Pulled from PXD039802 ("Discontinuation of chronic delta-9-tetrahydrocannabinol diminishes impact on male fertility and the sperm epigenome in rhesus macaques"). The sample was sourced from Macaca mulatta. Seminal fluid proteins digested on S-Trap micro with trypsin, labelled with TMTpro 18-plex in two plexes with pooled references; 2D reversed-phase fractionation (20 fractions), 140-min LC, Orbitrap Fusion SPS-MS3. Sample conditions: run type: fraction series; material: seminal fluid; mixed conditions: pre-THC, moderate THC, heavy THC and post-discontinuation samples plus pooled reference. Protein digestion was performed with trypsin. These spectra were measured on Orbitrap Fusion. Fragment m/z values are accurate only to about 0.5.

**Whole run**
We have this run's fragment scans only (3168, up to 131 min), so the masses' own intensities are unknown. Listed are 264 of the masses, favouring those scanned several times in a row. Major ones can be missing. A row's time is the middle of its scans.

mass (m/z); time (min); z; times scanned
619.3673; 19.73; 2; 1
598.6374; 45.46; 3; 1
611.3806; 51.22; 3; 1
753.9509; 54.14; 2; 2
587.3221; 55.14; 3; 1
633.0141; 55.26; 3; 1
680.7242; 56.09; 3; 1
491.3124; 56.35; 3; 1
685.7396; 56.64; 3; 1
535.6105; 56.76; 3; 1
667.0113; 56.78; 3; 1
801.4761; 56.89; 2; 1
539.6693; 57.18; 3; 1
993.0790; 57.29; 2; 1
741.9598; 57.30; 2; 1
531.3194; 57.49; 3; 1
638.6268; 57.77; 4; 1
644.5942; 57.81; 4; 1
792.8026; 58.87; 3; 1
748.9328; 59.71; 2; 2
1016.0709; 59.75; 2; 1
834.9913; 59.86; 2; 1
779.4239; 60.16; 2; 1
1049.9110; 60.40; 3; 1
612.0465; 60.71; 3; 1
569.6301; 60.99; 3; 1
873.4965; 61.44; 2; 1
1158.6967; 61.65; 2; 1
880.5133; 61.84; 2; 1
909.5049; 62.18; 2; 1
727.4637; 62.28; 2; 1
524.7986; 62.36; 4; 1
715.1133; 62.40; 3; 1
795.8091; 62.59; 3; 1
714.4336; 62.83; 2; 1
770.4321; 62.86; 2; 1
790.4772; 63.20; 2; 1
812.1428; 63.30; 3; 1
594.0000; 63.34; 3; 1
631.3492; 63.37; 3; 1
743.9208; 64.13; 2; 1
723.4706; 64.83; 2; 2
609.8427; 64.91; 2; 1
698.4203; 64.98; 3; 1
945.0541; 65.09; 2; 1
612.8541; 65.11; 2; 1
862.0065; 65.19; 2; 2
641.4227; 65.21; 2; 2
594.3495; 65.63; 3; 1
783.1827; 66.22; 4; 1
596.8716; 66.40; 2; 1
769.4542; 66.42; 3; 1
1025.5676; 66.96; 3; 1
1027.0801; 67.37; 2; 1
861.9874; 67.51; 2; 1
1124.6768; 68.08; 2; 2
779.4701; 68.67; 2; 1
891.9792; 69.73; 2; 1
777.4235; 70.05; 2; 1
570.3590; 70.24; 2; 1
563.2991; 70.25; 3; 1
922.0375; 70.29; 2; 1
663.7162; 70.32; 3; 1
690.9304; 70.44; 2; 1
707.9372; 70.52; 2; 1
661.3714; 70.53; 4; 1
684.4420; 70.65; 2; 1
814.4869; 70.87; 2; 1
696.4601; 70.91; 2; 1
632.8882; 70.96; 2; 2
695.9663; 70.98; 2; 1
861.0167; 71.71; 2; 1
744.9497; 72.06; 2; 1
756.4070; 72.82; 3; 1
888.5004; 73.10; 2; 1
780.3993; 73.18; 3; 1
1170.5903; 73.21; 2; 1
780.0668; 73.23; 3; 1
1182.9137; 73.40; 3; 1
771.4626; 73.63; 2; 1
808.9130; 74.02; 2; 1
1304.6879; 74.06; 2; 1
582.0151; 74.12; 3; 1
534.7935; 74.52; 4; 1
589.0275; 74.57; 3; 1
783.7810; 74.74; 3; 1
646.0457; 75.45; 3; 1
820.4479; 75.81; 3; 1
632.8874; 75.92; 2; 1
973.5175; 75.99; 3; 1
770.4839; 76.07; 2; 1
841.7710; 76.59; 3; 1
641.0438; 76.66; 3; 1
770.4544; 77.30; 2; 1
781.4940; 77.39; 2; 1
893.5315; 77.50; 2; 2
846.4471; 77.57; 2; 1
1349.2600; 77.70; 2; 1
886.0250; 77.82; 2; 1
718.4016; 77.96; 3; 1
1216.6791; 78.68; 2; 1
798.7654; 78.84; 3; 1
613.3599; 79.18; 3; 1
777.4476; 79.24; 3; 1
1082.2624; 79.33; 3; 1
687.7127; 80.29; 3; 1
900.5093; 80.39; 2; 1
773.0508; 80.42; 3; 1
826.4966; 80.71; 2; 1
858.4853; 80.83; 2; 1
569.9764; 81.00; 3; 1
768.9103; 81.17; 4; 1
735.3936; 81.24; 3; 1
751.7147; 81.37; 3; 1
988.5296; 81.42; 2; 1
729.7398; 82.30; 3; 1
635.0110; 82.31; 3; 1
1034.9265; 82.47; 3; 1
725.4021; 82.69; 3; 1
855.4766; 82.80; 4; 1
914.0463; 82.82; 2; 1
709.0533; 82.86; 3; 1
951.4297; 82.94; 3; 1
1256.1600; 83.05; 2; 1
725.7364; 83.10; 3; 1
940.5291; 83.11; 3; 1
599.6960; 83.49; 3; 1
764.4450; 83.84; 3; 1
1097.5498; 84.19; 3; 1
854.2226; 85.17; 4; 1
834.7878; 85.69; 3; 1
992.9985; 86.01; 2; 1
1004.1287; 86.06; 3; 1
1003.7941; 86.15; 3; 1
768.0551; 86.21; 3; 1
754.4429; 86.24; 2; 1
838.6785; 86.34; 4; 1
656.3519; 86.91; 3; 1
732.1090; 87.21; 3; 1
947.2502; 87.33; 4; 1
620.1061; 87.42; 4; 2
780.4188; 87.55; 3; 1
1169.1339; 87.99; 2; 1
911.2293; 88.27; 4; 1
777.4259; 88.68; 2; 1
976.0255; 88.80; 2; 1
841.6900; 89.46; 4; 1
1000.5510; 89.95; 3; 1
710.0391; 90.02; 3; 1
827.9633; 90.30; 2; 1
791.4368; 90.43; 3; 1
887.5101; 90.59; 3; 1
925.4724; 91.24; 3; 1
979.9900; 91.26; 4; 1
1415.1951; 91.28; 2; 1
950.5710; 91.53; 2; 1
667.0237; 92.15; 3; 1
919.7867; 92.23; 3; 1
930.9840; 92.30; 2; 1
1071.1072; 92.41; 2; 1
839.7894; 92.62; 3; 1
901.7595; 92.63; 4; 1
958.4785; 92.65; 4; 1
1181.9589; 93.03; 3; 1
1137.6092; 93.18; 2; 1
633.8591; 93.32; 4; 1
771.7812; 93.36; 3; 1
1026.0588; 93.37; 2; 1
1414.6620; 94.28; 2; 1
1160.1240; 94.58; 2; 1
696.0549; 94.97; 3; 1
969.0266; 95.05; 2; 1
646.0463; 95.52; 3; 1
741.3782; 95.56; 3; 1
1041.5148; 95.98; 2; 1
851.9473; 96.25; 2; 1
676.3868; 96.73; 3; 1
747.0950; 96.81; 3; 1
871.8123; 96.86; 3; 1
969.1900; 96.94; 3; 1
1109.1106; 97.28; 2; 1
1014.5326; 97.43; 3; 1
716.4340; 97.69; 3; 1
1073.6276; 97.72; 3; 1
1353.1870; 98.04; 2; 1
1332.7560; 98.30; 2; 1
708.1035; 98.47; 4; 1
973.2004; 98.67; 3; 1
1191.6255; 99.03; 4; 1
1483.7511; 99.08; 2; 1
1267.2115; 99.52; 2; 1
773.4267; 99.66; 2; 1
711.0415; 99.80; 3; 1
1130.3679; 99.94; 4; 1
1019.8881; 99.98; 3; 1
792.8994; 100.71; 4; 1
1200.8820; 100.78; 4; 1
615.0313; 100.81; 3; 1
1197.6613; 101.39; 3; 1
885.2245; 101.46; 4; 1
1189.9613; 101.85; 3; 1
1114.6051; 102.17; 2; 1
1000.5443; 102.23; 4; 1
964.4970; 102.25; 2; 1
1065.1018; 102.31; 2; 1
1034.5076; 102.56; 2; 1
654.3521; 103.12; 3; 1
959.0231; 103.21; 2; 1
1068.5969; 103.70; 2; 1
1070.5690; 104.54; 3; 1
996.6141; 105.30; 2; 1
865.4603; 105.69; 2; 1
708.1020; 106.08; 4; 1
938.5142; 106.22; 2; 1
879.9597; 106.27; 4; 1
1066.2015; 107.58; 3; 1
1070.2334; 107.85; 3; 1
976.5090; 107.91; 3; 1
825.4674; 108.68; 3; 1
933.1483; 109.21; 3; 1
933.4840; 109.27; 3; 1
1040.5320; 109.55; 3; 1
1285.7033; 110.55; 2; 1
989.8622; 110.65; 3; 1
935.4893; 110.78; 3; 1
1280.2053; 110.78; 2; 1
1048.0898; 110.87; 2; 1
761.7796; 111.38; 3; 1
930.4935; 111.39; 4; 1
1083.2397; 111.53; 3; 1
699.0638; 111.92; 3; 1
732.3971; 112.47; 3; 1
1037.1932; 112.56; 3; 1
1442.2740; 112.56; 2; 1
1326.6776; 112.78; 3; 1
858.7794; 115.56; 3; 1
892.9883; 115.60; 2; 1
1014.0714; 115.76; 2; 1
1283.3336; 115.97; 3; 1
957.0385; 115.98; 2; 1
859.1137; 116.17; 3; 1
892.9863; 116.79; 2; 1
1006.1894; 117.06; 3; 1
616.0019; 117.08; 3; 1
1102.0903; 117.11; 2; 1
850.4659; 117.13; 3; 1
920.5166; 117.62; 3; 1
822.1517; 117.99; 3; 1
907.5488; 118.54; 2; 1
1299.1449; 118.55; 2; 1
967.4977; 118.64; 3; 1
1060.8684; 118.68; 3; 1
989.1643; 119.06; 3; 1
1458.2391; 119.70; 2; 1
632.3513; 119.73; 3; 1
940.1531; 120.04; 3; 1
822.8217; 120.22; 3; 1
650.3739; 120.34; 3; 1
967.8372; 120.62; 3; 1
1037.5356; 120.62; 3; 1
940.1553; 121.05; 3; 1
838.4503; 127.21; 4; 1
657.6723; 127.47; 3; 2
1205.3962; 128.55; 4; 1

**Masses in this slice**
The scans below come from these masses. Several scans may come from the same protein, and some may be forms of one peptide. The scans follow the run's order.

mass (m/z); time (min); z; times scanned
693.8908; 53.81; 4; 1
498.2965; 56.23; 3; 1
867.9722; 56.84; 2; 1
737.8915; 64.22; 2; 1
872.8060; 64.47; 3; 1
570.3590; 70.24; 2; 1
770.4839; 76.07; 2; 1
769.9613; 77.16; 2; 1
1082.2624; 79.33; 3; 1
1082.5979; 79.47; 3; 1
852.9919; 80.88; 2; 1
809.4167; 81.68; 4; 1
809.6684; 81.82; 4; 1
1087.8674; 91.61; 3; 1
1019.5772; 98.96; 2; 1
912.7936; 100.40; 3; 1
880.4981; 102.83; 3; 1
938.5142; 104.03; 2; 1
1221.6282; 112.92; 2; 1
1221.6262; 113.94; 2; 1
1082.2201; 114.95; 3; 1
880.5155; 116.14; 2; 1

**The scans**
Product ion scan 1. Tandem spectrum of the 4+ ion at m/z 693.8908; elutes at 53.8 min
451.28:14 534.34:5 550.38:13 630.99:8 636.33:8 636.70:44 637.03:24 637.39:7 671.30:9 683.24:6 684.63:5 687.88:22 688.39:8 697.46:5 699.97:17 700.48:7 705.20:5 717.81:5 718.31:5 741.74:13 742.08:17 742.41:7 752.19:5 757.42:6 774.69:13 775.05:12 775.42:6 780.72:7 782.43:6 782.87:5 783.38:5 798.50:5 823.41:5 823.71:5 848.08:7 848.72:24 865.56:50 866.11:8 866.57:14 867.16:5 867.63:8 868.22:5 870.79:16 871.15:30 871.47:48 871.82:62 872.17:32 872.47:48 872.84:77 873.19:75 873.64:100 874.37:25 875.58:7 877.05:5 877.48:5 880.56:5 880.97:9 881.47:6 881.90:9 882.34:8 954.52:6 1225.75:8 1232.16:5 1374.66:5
Proposed peptides: {"[TMTpro]-HRPQC[Carbamidomethyl]FEDTK[TMTpro]PAFVK[TMTpro]": "secure"}
Protein: Carboxylic ester hydrolase (CES5A, F7AIM4)
Fragment annotation: {"y1 +K[TMTpro]": 451.28, "y2 +V": 550.38, "y3 +F": 697.46, "y5 +PA": 865.56, "y7^2+ +TK[TMTpro]": 699.97, "y8^2+ +D": 757.42, "b4": 823.41, "b8": 1374.66, "b8^2+": 687.88, "b10^2+ +TK[TMTpro]": 954.52, "b10^3+": 636.70, "b13^3+ +PAF": 742.08, "b14^3+ +V": 775.05}

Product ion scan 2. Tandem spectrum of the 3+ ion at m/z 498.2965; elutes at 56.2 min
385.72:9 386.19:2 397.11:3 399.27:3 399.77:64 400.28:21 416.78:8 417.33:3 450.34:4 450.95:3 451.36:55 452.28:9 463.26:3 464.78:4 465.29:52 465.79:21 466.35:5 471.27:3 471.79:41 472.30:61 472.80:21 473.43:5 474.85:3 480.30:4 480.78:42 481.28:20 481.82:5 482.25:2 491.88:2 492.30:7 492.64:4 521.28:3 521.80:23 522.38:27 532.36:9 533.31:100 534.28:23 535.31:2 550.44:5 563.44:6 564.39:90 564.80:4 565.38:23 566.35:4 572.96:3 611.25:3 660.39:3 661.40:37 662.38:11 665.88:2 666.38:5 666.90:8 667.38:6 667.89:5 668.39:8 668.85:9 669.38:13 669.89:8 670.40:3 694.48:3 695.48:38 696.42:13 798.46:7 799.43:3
Proposed peptides: {"[TMTpro]-LDQHMLK[TMTpro]": "secure"}
Protein: Carboxylic ester hydrolase (CES5A, F7AIM4)
Fragment annotation: {"y1 +K[TMTpro]": 451.36, "y2 +L": 564.39, "y3 +M": 695.48, "y4^2+ +H": 416.78, "y5^2+ +Q": 480.78, "b2 +[TMTpro]-LD": 533.31, "b3 +Q": 661.40, "b4 +H": 798.46, "b4^2+": 399.77, "b5^2+ +M": 465.29, "b6^2+ +L": 521.80, "y1 isotope": 452.28, "b2 isotope": 534.28, "b3 isotope": 662.38, "y3 isotope": 696.42, "b4 isotope": 799.43}

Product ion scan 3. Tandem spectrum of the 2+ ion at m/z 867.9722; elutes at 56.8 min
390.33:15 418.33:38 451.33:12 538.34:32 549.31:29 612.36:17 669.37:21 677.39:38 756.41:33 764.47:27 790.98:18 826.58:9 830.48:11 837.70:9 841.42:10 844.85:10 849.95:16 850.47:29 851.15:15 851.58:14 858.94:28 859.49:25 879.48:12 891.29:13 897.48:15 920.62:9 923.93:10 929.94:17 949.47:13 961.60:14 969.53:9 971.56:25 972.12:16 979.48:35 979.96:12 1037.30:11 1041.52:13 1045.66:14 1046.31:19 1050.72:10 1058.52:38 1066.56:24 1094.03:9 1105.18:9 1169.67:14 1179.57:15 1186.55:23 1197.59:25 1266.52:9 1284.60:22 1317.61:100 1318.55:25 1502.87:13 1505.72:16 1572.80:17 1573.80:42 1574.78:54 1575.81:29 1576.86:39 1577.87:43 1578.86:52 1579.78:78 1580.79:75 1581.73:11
Proposed peptides: {"[TMTpro]-IMQSSQSMSK[TMTpro]": "secure"}
Protein: Attractin (ATRN, F6X837)
Fragment annotation: {"y1 +K[TMTpro]": 451.33, "y2 +S": 538.34, "y3 +M": 669.37, "y4 +S": 756.41, "y6 +SQ": 971.56, "y7 +S": 1058.52, "y8 +Q": 1186.55, "y9 +M": 1317.61, "b1 +[TMTpro]-I": 418.33, "b2 +M": 549.31, "b3 +Q": 677.39, "b4 +S": 764.47, "b6 +SQ": 979.48, "b7 +S": 1066.56, "b8 +M": 1197.59, "b9 +S": 1284.60, "y7-NH3": 1041.52, "b8-H2O": 1179.57, "b9-H2O": 1266.52, "a1": 390.33, "precursor-H2O^2+": 858.94, "y9 isotope": 1318.55}

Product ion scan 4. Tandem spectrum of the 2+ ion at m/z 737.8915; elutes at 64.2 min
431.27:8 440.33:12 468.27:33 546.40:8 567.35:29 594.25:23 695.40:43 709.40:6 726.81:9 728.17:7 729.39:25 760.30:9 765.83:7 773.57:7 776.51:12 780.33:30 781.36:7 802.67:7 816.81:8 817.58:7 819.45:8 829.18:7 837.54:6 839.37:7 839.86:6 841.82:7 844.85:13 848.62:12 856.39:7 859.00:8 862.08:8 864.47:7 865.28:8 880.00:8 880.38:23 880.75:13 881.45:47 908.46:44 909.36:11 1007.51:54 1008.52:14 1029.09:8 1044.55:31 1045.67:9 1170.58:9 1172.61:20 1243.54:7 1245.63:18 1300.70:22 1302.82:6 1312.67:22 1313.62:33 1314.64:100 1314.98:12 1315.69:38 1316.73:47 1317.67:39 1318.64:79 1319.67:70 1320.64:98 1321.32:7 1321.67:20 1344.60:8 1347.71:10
Proposed peptides: {"[TMTpro]-YVQWYQQR": "secure"}
Protein: Anti-quaternary epitope monoclonal antibody light chain (F1D891)
Fragment annotation: {"y3 +QQR": 431.27, "y4 +Y": 594.25, "y5 +W": 780.33, "y6 +Q": 908.46, "y7 +V": 1007.51, "b1 +[TMTpro]-Y": 468.27, "b2 +V": 567.35, "b3 +Q": 695.40, "b4 +W": 881.45, "b5 +Y": 1044.55, "b6 +Q": 1172.61, "b7 +Q": 1300.70, "b4-NH3": 864.47, "a1": 440.33, "y5 isotope": 781.36, "y6 isotope": 909.36, "y7 isotope": 1008.52, "b5 isotope": 1045.67}

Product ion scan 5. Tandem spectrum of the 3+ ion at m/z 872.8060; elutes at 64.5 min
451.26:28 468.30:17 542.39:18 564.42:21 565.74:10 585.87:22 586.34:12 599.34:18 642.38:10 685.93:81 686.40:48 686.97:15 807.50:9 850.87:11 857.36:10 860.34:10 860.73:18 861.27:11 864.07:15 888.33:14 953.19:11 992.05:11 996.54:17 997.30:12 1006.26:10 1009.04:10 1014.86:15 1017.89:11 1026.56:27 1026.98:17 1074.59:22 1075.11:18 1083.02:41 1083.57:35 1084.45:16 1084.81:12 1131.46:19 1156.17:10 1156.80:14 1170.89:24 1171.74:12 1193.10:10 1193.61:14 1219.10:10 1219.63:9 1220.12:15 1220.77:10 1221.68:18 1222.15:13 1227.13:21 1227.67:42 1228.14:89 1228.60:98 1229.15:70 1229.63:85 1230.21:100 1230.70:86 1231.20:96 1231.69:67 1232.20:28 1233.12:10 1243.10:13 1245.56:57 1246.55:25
Proposed peptides: no peptide assigned

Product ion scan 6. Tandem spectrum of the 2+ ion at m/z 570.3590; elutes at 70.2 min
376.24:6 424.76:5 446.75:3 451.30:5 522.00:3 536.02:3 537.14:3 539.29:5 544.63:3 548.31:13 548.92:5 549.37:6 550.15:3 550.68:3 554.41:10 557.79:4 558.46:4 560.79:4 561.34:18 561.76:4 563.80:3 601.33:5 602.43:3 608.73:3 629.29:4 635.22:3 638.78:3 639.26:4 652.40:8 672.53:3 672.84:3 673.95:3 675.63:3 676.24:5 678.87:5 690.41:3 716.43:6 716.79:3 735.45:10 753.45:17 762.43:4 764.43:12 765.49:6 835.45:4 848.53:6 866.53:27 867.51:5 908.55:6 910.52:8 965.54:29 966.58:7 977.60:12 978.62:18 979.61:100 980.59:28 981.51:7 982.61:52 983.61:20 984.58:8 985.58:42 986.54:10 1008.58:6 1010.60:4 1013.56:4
Proposed peptides: {"[TMTpro]-AYLTLVR": "secure"}
Protein: Annexin (ANXA13, A0A5F7ZE55)
Fragment annotation: {"y5": 601.33, "y6 +Y": 764.43, "b1 +[TMTpro]-A": 376.24, "b2 +Y": 539.29, "b3 +L": 652.40, "b4 +T": 753.45, "b5 +L": 866.53, "b6 +V": 965.54, "b4-H2O": 735.45, "b5-H2O": 848.53, "precursor-H2O^2+": 561.34, "y6 isotope": 765.49, "b5 isotope": 867.51, "b6 isotope": 966.58}

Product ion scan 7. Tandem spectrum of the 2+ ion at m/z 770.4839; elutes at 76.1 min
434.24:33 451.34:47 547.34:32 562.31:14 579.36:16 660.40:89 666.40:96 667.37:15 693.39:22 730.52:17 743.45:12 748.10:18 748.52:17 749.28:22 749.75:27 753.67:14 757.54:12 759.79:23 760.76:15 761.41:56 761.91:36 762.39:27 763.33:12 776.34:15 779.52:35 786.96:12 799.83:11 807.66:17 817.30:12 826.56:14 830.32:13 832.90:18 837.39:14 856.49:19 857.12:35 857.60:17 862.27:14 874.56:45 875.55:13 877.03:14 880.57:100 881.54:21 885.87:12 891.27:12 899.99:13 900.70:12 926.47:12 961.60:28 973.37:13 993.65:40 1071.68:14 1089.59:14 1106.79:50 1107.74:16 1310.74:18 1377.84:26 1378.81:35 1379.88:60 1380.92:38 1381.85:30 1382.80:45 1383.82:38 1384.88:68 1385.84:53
Proposed peptides: {"[TMTpro]-ELLTLSQK[TMTpro]": "secure"}
Protein: Carboxylic ester hydrolase (CES5A, F7AIM4)
Fragment annotation: {"y1 +K[TMTpro]": 451.34, "y2 +Q": 579.36, "y3 +S": 666.40, "y4 +L": 779.52, "y5 +T": 880.57, "y6 +L": 993.65, "y7 +L": 1106.79, "b1 +[TMTpro]-E": 434.24, "b2 +L": 547.34, "b3 +L": 660.40, "b5 +TL": 874.56, "b6 +S": 961.60, "b7 +Q": 1089.59, "b4-H2O": 743.45, "b5-H2O": 856.49, "b7-H2O": 1071.68, "y3 isotope": 667.37, "b5 isotope": 875.55, "y5 isotope": 881.54, "y7 isotope": 1107.74}

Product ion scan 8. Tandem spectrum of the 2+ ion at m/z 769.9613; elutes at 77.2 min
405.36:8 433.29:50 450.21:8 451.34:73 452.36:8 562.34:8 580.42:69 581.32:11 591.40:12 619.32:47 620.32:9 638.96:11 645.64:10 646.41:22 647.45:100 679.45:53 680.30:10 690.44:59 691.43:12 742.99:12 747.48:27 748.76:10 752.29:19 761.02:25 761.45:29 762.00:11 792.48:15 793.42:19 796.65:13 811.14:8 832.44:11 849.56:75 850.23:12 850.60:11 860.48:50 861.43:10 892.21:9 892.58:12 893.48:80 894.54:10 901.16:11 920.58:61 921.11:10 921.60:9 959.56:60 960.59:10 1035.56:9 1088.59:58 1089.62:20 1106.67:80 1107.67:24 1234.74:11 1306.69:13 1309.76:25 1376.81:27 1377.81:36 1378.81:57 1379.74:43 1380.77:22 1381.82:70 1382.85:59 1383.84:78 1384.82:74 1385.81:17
Proposed peptides: {"[TMTpro]-QWAGLVEK[TMTpro]": "secure"}
Protein: Apolipoprotein E (APOE, Q28502)
Fragment annotation: {"y1 +K[TMTpro]": 451.34, "y2 +E": 580.42, "y3 +V": 679.45, "y4 +L": 792.48, "y5 +G": 849.56, "y6 +A": 920.58, "y7 +W": 1106.67, "b1 +[TMTpro]-Q": 433.29, "b2 +W": 619.32, "b3 +A": 690.44, "b4 +G": 747.48, "b5 +L": 860.48, "b6 +V": 959.56, "b7 +E": 1088.59, "y2-H2O": 562.34, "a1": 405.36, "a2": 591.40, "precursor-H2O^2+": 761.02, "y1 isotope": 452.36, "y2 isotope": 581.32, "b2 isotope": 620.32, "y3 isotope": 680.30, "b3 isotope": 691.43, "b5 isotope": 861.43, "b6 isotope": 960.59, "y7 isotope": 1107.67}

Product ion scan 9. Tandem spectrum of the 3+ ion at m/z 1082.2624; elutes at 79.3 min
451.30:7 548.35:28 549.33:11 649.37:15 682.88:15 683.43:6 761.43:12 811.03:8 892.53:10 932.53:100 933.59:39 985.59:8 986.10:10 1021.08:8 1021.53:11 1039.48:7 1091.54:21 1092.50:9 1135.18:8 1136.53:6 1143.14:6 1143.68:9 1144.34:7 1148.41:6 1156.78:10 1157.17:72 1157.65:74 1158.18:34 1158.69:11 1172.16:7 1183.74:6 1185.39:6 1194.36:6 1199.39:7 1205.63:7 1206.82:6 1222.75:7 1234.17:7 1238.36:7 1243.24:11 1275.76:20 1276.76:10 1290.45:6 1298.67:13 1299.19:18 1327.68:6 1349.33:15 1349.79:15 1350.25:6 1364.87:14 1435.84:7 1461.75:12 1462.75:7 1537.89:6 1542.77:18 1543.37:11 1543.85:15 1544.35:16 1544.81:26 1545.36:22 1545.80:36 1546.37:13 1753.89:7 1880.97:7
Proposed peptides: {"[TMTpro]-ASQGITNDLAWYQQK[TMTpro]PGETPK[TMTpro]": "secure"}
Protein: Ig-like domain-containing protein (A0A5F8AUD6)
Fragment annotation: {"y1 +K[TMTpro]": 451.30, "y2 +P": 548.35, "y3 +T": 649.37, "y6 +PGE": 932.53, "y7 +K[TMTpro]": 1364.87, "y7^2+": 682.88, "y9^2+ +QQ": 811.03, "y10^2+ +Y": 892.53, "y11^2+ +W": 985.59, "y12^2+ +A": 1021.53, "y14^2+ +DL": 1135.18, "y18^2+": 1327.68, "b5": 761.43, "b8 +TND": 1091.54, "b10 +LA": 1275.76, "b11 +W": 1461.75, "b14 +YQQ": 1880.97, "b15^2+ +K[TMTpro]": 1157.17, "b16^2+ +P": 1205.63, "b18^2+ +GE": 1298.67, "b19^2+ +T": 1349.33, "y2 isotope": 549.33, "y6 isotope": 933.59, "b8 isotope": 1092.50, "b10 isotope": 1276.76, "b11 isotope": 1462.75}

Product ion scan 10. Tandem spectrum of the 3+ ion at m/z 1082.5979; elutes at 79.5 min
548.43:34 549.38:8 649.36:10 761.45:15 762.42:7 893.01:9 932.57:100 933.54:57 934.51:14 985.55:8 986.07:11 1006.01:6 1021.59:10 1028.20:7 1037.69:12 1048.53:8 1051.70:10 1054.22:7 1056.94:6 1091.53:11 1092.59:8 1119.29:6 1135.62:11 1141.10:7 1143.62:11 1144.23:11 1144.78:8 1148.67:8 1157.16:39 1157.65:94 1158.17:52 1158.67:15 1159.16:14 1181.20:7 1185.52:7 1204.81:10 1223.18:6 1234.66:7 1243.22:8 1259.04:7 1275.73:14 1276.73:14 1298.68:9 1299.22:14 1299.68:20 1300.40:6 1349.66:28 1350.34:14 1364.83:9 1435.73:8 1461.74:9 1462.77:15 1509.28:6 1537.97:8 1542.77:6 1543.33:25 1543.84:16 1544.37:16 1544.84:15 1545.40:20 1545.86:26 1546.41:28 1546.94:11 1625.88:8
Proposed peptides: {"[TMTpro]-ASQGITNDLAWYQQ[Deamidated]K[TMTpro]PGETPK[TMTpro]": "uncertain", "[TMTpro]-ASQGITNDLAWYQ[Deamidated]QK[TMTpro]PGETPK[TMTpro]": "outside chance"}
Protein: Ig-like domain-containing protein (A0A5F8AUD6), if the peptide is right
Fragment annotation for the leading candidate: {"y2 +PK[TMTpro]": 548.43, "y3 +T": 649.36, "y6 +PGE": 932.57, "y7 +K[TMTpro]": 1364.83, "y10^2+ +YQQ[Deamidated]": 893.01, "y11^2+ +W": 986.07, "y12^2+ +A": 1021.59, "y14^2+ +DL": 1135.62, "y16^2+ +TN": 1243.22, "y20^2+": 1435.73, "b5": 761.45, "b8 +TND": 1091.53, "b9 +L": 1204.81, "b10 +A": 1275.73, "b11 +W": 1461.74, "b15^2+": 1157.65, "b18^2+ +PGE": 1299.22, "b19^2+ +T": 1349.66, "b15-H2O^2+": 1148.67, "y2 isotope": 549.38, "b5 isotope": 762.42, "y6 isotope": 933.54, "b8 isotope": 1092.59}

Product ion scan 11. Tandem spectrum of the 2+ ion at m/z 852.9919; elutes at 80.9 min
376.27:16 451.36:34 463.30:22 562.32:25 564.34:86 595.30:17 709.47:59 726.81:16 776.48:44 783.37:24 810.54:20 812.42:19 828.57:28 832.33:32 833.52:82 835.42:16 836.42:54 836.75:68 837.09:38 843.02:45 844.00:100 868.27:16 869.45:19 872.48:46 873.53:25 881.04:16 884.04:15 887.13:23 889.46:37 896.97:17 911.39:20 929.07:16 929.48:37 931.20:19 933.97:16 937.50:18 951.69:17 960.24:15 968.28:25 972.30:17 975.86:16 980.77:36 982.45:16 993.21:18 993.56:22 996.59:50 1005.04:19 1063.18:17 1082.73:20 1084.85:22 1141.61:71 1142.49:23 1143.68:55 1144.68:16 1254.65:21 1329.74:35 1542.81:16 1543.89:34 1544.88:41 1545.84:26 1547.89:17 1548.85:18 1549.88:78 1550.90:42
Proposed peptides: {"[TMTpro]-ASVFYGPDLK[TMTpro]": "secure"}
Protein: Plasma kallikrein-like protein 4 (EGK_12842, G7NPW3)
Fragment annotation: {"y1 +K[TMTpro]": 451.36, "y2 +L": 564.34, "y4 +PD": 776.48, "y5 +G": 833.52, "y6 +Y": 996.59, "y7 +F": 1143.68, "y9 +SV": 1329.74, "b1 +[TMTpro]-A": 376.27, "b2 +S": 463.30, "b3 +V": 562.32, "b4 +F": 709.47, "b5 +Y": 872.48, "b6 +G": 929.48, "b8 +PD": 1141.61, "b9 +L": 1254.65, "precursor-H2O^2+": 844.00, "b5 isotope": 873.53, "b8 isotope": 1142.49, "y7 isotope": 1144.68}

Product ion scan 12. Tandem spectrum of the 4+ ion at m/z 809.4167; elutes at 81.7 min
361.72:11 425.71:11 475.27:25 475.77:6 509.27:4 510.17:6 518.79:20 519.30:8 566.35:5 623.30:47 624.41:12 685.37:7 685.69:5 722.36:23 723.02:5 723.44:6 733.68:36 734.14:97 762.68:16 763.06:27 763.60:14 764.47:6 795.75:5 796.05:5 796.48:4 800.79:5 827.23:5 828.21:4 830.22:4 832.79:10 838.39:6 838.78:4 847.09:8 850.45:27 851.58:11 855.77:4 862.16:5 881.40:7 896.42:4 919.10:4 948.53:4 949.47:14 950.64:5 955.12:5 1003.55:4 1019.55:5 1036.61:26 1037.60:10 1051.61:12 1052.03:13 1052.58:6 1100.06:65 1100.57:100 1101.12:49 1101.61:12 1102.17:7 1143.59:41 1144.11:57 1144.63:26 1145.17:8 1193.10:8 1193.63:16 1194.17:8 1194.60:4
Proposed peptides: {"[TMTpro]-GFGGVQVSPPNENVAIHNPSRPWWER": "probable"}
Protein: Alpha-amylase (AMY2B, H9EX43)
Fragment annotation: {"y14^2+": 881.40, "y17^2+ +PNE": 1051.61, "y18^2+ +P": 1100.06, "y18^3+": 734.14, "y19^2+ +S": 1143.59, "y19^3+": 763.06, "y20^2+ +V": 1193.10, "b2 +[TMTpro]-GF": 509.27, "b3 +G": 566.35, "b4 +G": 623.30, "b5 +V": 722.36, "b5^2+": 361.72, "b6 +Q": 850.45, "b6^2+": 425.71, "b7 +V": 949.47, "b7^2+": 475.27, "b8 +S": 1036.61, "b8^2+": 518.79, "b8-NH3": 1019.55, "b4 isotope": 624.41, "b6 isotope": 851.58, "b7 isotope": 950.64, "b8 isotope": 1037.60}

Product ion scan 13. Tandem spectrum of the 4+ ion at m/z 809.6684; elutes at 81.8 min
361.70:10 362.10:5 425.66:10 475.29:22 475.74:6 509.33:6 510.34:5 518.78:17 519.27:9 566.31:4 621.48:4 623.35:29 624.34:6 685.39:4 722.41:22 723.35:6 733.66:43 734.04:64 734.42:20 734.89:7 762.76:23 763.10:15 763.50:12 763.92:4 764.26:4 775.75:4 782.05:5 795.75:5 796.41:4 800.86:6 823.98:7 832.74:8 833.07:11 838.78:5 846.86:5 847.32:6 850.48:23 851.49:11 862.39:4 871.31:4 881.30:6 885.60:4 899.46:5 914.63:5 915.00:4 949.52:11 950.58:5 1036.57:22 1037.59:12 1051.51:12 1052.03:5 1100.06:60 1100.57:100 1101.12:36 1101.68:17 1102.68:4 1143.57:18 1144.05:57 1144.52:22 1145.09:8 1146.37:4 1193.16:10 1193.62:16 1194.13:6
Proposed peptides: {"[TMTpro]-GFGGVQVSPPNENVAIHNPSRPWWER picked at isotope +1": "probable"}
Protein: Alpha-amylase (AMY2B, H9EX43)
Fragment annotation: {"y17^2+": 1051.51, "y18^2+ +P": 1100.06, "y18^3+": 734.04, "y19^2+ +S": 1144.05, "y19^3+": 762.76, "y20^2+ +V": 1193.16, "b2 +[TMTpro]-GF": 509.33, "b3 +G": 566.31, "b4 +G": 623.35, "b5 +V": 722.41, "b5^2+": 361.70, "b6 +Q": 850.48, "b7 +V": 949.52, "b7^2+": 475.29, "b8 +S": 1036.57, "b8^2+": 518.78, "b20-H2O^2+": 1144.52, "b4 isotope": 624.34, "b5 isotope": 723.35, "b6 isotope": 851.49, "b7 isotope": 950.58, "b8 isotope": 1037.59}

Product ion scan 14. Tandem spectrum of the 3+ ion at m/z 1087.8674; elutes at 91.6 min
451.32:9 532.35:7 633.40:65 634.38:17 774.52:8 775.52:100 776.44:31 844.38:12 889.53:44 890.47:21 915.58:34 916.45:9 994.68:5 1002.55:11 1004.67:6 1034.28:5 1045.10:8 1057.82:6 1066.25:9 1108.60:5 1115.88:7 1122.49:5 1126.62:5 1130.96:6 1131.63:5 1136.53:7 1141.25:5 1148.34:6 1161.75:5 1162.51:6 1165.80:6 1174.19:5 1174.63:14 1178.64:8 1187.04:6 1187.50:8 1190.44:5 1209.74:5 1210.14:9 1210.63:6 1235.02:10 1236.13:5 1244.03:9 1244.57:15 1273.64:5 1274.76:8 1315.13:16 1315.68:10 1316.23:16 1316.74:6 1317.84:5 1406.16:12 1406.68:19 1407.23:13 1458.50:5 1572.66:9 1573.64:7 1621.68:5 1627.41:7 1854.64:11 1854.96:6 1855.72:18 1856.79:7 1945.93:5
Proposed peptides: {"[TMTpro]-NLTPNAPNM[Oxidation]C[Carbamidomethyl]GMYC[Carbamidomethyl]SDLLNPNLK[TMTpro]": "probable", "[TMTpro]-NLTPNAPNMC[Carbamidomethyl]GM[Oxidation]YC[Carbamidomethyl]SDLLNPNLK[TMTpro]": "outside chance"}
Protein: Sperm acrosome membrane-associated protein 3 (EGK_08386, G7NGU9)
Fragment annotation for the leading candidate: {"y1 +K[TMTpro]": 451.32, "y4 +PNL": 775.52, "y5 +N": 889.53, "y6 +L": 1002.55, "y17^2+": 1174.19, "y18^2+ +A": 1209.74, "y20^2+ +PN": 1315.13, "b2 +[TMTpro]-NL": 532.35, "b3 +T": 633.40, "b5 +PN": 844.38, "b8 +APN": 1126.62, "b9 +M[Oxidation]": 1273.64, "b12 +C[Carbamidomethyl]GM": 1621.68, "b17^2+": 1130.96, "b18^2+ +L": 1187.50, "b19^2+ +N": 1244.03, "b22^2+ +PNL": 1406.16, "b8-H2O": 1108.60, "b19-H2O^2+": 1235.02, "b3 isotope": 634.38, "y4 isotope": 776.44, "y5 isotope": 890.47}

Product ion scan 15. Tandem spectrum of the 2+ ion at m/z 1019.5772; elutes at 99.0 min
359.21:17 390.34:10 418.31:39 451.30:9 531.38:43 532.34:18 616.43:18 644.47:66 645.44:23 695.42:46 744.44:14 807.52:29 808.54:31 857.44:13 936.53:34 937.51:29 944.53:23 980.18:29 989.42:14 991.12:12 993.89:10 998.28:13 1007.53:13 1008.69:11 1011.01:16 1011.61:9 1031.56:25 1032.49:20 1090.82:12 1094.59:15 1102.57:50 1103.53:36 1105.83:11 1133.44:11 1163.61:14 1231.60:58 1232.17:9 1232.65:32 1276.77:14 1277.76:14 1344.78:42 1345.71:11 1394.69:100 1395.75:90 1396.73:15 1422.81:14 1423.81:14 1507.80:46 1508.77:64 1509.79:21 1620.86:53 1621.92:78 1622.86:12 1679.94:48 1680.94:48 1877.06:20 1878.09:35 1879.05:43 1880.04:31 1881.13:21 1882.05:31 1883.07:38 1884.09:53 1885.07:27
Proposed peptides: {"[TMTpro]-LLIYEASSLQSGIPSR": "secure"}
Protein: Ig-like domain-containing protein (A0A5F8AUD6)
Fragment annotation: {"y3 +PSR": 359.21, "y7": 744.44, "y8 +L": 857.44, "y9 +S": 944.53, "y10 +S": 1031.56, "y11 +A": 1102.57, "y12 +E": 1231.60, "y13 +Y": 1394.69, "y14 +I": 1507.80, "y15 +L": 1620.86, "b1 +[TMTpro]-L": 418.31, "b2 +L": 531.38, "b3 +I": 644.47, "b4 +Y": 807.52, "b5 +E": 936.53, "b6 +A": 1007.53, "b7 +S": 1094.59, "b10 +SLQ": 1422.81, "b13 +SGI": 1679.94, "b8-H2O": 1163.61, "b9-H2O": 1276.77, "a1": 390.34, "a3 or y6": 616.43, "b2 isotope": 532.34, "b3 isotope": 645.44, "y10 isotope": 1032.49, "y11 isotope": 1103.53, "y13 isotope": 1395.75, "b10 isotope": 1423.81, "b13 isotope": 1680.94}

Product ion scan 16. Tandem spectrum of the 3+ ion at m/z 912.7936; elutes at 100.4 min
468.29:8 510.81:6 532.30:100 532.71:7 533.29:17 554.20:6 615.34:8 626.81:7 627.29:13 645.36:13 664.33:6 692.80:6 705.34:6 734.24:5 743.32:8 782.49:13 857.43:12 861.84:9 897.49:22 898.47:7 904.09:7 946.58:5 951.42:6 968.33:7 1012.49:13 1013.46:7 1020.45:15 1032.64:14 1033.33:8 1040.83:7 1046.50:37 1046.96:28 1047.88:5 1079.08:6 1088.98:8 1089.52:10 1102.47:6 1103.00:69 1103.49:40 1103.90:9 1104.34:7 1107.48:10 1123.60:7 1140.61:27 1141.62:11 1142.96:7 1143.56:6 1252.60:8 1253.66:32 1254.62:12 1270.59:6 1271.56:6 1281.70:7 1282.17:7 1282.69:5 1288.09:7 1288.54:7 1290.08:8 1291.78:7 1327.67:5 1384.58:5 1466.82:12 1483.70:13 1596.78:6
Proposed peptides: {"[TMTpro]-YFQNYSYGGVIQDDHIPFLR": "secure"}
Protein: Glutaminyl-peptide cyclotransferase (QPCT, G7N9U7)
Fragment annotation: {"y4": 532.30, "y5 +I": 645.36, "y6 +H": 782.49, "y7 +D": 897.49, "y8 +D": 1012.49, "y9 +Q": 1140.61, "y10 +I": 1253.66, "y12^2+ +GV": 705.34, "y13 +G": 1466.82, "b1 +[TMTpro]-Y": 468.29, "b2 +F": 615.34, "b3 +Q": 743.32, "b4 +N": 857.43, "b5 +Y": 1020.45, "b6 +S": 1107.48, "b7 +Y": 1270.59, "b8 +G": 1327.67, "b9 +G": 1384.58, "b10 +V": 1483.70, "b11 +I": 1596.78, "b15^2+": 1046.50, "b16^2+ +I": 1103.00, "b19^2+ +PFL": 1281.70, "y9-NH3": 1123.60, "b6-H2O": 1089.52, "b7-H2O": 1252.60, "y7 isotope": 898.47, "y8 isotope": 1013.46, "y9 isotope": 1141.62, "y10 isotope": 1254.62}

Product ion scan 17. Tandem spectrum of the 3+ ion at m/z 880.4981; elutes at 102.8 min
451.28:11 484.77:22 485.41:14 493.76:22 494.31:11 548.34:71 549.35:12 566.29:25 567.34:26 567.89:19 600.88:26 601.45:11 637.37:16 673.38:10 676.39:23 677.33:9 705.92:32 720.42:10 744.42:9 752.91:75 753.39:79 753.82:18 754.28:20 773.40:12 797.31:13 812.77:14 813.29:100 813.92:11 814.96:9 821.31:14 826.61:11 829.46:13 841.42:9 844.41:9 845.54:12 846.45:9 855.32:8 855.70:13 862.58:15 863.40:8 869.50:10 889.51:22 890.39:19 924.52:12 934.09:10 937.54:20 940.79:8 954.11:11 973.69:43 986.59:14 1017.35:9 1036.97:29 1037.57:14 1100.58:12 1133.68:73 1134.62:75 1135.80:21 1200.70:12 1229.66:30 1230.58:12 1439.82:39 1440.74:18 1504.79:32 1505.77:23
Proposed peptides: unknown

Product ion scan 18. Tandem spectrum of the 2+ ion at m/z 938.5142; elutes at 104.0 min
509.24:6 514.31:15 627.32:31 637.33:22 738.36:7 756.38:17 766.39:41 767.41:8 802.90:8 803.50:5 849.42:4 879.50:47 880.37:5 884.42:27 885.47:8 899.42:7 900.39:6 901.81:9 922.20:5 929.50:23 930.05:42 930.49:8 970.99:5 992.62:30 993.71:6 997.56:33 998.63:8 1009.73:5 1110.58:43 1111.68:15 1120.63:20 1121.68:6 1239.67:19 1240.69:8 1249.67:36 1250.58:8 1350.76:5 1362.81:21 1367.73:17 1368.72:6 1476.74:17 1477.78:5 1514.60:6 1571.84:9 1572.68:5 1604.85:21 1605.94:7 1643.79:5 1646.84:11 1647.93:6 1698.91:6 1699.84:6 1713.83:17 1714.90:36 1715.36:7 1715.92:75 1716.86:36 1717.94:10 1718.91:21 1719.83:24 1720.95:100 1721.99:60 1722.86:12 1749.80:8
Proposed peptides: not identified

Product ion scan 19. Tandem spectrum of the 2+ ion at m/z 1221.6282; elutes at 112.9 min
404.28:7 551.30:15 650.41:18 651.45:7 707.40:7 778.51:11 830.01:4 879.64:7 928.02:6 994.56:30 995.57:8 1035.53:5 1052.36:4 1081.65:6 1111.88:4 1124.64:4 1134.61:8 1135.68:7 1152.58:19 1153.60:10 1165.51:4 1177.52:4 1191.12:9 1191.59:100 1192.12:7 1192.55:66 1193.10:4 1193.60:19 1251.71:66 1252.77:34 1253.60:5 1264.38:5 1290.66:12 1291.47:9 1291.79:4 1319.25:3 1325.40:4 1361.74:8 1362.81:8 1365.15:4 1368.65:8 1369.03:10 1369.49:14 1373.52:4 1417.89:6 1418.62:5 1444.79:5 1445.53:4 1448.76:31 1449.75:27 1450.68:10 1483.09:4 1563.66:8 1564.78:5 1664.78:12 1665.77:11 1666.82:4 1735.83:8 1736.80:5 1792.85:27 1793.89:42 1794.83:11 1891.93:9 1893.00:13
Proposed peptides: {"[TMTpro]-VFVGATDSAVPC[Carbamidomethyl]AMMLELAR": "secure"}
Protein: Glutaminyl-peptide cyclotransferase (QPCT, G7N9U7)
Fragment annotation: {"y10": 1191.59, "y11 +V": 1290.66, "y12 +A": 1361.74, "y13 +S": 1448.76, "y14 +D": 1563.66, "y15 +T": 1664.78, "y16 +A": 1735.83, "y17 +G": 1792.85, "y18 +V": 1891.93, "b1 +[TMTpro]-V": 404.28, "b2 +F": 551.30, "b3 +V": 650.41, "b4 +G": 707.40, "b5 +A": 778.51, "b6 +T": 879.64, "b7 +D": 994.56, "b8 +S": 1081.65, "b9 +A": 1152.58, "b10 +V": 1251.71, "b9-H2O": 1134.61, "a9": 1124.64, "b3 isotope": 651.45, "b7 isotope": 995.57, "b9-H2O isotope": 1135.68, "b9 isotope": 1153.60, "b10 isotope": 1252.77, "y11 isotope": 1291.47, "y12 isotope": 1362.81, "y13 isotope": 1449.75, "y14 isotope": 1564.78, "y15 isotope": 1665.77, "y16 isotope": 1736.80, "y18 isotope": 1893.00}

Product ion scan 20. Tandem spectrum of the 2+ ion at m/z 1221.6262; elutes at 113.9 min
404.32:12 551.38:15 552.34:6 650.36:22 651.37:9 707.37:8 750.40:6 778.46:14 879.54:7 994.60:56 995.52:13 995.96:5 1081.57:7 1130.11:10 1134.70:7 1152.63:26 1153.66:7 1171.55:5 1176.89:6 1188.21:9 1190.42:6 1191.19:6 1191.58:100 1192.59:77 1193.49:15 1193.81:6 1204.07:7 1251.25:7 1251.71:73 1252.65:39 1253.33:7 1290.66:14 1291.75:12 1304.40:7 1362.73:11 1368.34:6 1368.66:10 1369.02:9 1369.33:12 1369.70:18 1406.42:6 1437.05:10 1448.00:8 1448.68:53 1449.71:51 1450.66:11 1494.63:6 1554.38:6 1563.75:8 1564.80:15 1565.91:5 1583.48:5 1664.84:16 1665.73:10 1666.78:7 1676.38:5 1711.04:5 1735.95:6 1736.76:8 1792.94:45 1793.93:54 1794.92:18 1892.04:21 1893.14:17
Same precursor as scan 19. The peaks in common include that scan's y10, y11, y13, y14, y15, y16, y17 and y18.
Proposed peptides: {"[TMTpro]-VFVGATDSAVPC[Carbamidomethyl]AMMLELAR": "secure"}
Protein: Glutaminyl-peptide cyclotransferase (QPCT, G7N9U7)
Fragment annotation: {"y10": 1191.58, "y11 +V": 1290.66, "y13 +SA": 1448.68, "y14 +D": 1563.75, "y15 +T": 1664.84, "y16 +A": 1735.95, "y17 +G": 1792.94, "y18 +V": 1892.04, "b1 +[TMTpro]-V": 404.32, "b2 +F": 551.38, "b3 +V": 650.36, "b4 +G": 707.37, "b5 +A": 778.46, "b6 +T": 879.54, "b7 +D": 994.60, "b8 +S": 1081.57, "b9 +A": 1152.63, "b10 +V": 1251.71, "b14": 1711.04, "b9-H2O": 1134.70, "a5": 750.40, "b2 isotope": 552.34, "b3 isotope": 651.37, "b7 isotope": 995.52, "b9 isotope": 1153.66, "y10 isotope": 1192.59, "b10 isotope": 1252.65, "y11 isotope": 1291.75, "y13 isotope": 1449.71, "y15 isotope": 1665.73, "y16 isotope": 1736.76, "y17 isotope": 1793.93, "y18 isotope": 1893.14}

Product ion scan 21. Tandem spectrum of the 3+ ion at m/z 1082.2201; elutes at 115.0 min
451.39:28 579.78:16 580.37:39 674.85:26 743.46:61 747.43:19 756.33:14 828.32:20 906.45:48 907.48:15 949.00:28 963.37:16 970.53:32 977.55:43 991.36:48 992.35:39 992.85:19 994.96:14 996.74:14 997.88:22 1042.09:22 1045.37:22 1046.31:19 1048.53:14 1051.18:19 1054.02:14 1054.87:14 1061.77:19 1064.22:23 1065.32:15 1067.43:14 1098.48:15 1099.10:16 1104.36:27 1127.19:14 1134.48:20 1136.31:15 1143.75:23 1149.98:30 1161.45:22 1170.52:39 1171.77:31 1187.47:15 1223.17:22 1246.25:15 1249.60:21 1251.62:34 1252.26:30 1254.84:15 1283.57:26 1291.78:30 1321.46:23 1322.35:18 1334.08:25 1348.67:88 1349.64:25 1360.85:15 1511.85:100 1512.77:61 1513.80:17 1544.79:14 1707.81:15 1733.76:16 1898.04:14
Proposed peptides: {"[TMTpro]-TMPLGGDC[Carbamidomethyl]IVYPVFVNEAAYYEK[TMTpro]": "secure"}
Protein: Aspartoacylase (ASPA, A0A5F8AA29)
Fragment annotation: {"y1 +K[TMTpro]": 451.39, "y2 +E": 580.37, "y3 +Y": 743.46, "y4 +Y": 906.45, "y5 +A": 977.55, "y6 +A": 1048.53, "y8 +NE": 1291.78, "y13^2+": 949.00, "b4": 747.43, "b10": 1348.67, "b10^2+": 674.85, "b11 +Y": 1511.85, "b11^2+": 756.33, "b13 +PV": 1707.81, "b17^2+": 1099.10, "b19^2+ +AA": 1170.52, "b20^2+ +Y": 1251.62, "b9 or y19^2+": 1249.60, "y4 isotope": 907.48, "b10 isotope": 1349.64, "b11 isotope": 1512.77}

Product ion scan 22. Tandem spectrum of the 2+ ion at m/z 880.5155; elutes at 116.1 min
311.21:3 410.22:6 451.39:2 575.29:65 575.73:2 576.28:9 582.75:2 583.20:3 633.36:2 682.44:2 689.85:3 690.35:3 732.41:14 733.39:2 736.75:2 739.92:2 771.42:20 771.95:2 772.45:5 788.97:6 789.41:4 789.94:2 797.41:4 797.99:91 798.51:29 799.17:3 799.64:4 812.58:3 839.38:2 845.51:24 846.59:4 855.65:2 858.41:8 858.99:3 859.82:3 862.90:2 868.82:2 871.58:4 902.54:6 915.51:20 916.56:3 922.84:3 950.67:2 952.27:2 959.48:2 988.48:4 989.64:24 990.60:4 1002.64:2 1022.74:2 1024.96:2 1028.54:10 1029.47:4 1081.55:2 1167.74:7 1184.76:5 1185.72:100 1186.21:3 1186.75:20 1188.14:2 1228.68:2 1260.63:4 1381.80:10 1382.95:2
Proposed peptides: {"[TMTpro]-QVTVLGSPVPVNVF": "secure"}
Protein: Carboxylic ester hydrolase (CES5A, F7AIM4)
Fragment annotation: {"y5": 575.29, "y7 +PV": 771.42, "y8 +S": 858.41, "y9 +G": 915.51, "y10 +L": 1028.54, "y12 +TV": 1228.68, "b3 +[TMTpro]-QVT": 633.36, "b4 +V": 732.41, "b5 +L": 845.51, "b6 +G": 902.54, "b7 +S": 989.64, "b9 +PV": 1185.72, "b11 +PV": 1381.80, "b9-H2O": 1167.74, "precursor-H2O^2+": 871.58, "b4 isotope": 733.39, "b5 isotope": 846.59, "y9 isotope": 916.56, "b7 isotope": 990.60, "y10 isotope": 1029.47, "b11 isotope": 1382.95}

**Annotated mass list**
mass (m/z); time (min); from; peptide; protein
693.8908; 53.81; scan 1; [TMTpro]-HRPQC[Carbamidomethyl]FEDTK[TMTpro]PAFVK[TMTpro]; CES5A
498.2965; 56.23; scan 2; [TMTpro]-LDQHMLK[TMTpro]; CES5A
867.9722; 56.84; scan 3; [TMTpro]-IMQSSQSMSK[TMTpro]; ATRN
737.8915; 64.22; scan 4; [TMTpro]-YVQWYQQR; Anti-quaternary epitope monoclonal antibody light chain (F1D891)
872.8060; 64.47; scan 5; unknown; -
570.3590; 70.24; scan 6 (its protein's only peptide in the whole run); [TMTpro]-AYLTLVR; ANXA13 (rests on one peptide)
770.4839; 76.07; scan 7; [TMTpro]-ELLTLSQK[TMTpro]; CES5A
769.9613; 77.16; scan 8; [TMTpro]-QWAGLVEK[TMTpro]; APOE
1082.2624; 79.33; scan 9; [TMTpro]-ASQGITNDLAWYQQK[TMTpro]PGETPK[TMTpro]; Ig-like domain-containing protein (A0A5F8AUD6)
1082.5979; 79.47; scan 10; [TMTpro]-ASQGITNDLAWYQQ[Deamidated]K[TMTpro]PGETPK[TMTpro] (only a guess); Ig-like domain-containing protein (A0A5F8AUD6), if the peptide is right
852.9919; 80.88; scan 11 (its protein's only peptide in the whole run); [TMTpro]-ASVFYGPDLK[TMTpro]; Plasma kallikrein-like protein 4 (G7NPW3) (rests on one peptide)
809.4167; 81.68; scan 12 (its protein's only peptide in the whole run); [TMTpro]-GFGGVQVSPPNENVAIHNPSRPWWER; AMY2B (rests on one peptide)
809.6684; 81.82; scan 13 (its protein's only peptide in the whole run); [TMTpro]-GFGGVQVSPPNENVAIHNPSRPWWER picked at isotope +1; AMY2B (rests on one peptide)
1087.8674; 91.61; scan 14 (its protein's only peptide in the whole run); [TMTpro]-NLTPNAPNM[Oxidation]C[Carbamidomethyl]GMYC[Carbamidomethyl]SDLLNPNLK[TMTpro] (site uncertain); Sperm acrosome membrane-associated protein 3 (G7NGU9) (rests on one peptide)
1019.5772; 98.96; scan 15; [TMTpro]-LLIYEASSLQSGIPSR; Ig-like domain-containing protein (A0A5F8AUD6)
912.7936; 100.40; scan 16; [TMTpro]-YFQNYSYGGVIQDDHIPFLR; QPCT
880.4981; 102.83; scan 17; unknown; -
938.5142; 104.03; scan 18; unknown; -
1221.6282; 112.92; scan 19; [TMTpro]-VFVGATDSAVPC[Carbamidomethyl]AMMLELAR; QPCT
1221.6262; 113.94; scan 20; [TMTpro]-VFVGATDSAVPC[Carbamidomethyl]AMMLELAR; QPCT
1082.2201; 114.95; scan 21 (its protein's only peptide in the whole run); [TMTpro]-TMPLGGDC[Carbamidomethyl]IVYPVFVNEAAYYEK[TMTpro]; ASPA (rests on one peptide)
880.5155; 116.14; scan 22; [TMTpro]-QVTVLGSPVPVNVF; CES5A

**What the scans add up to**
- Scans 1, 2, 7 and 22: 4 peptides of Carboxylic ester hydrolase (CES5A, F7AIM4). These scans cover residues 73-86, 132-138, 327-334 and 465-479 of its 604 residues.
- Scans 9 and 15: 2 peptides of Ig-like domain-containing protein (A0A5F8AUD6). These scans cover residues 34-70 of its 112 residues. Scan 10 may belong here too.
- Scans 16, 19 and 20: 2 peptides of Glutaminyl-peptide cyclotransferase (QPCT, G7N9U7). These scans cover residues 153-172 and 293-312 of its 361 residues.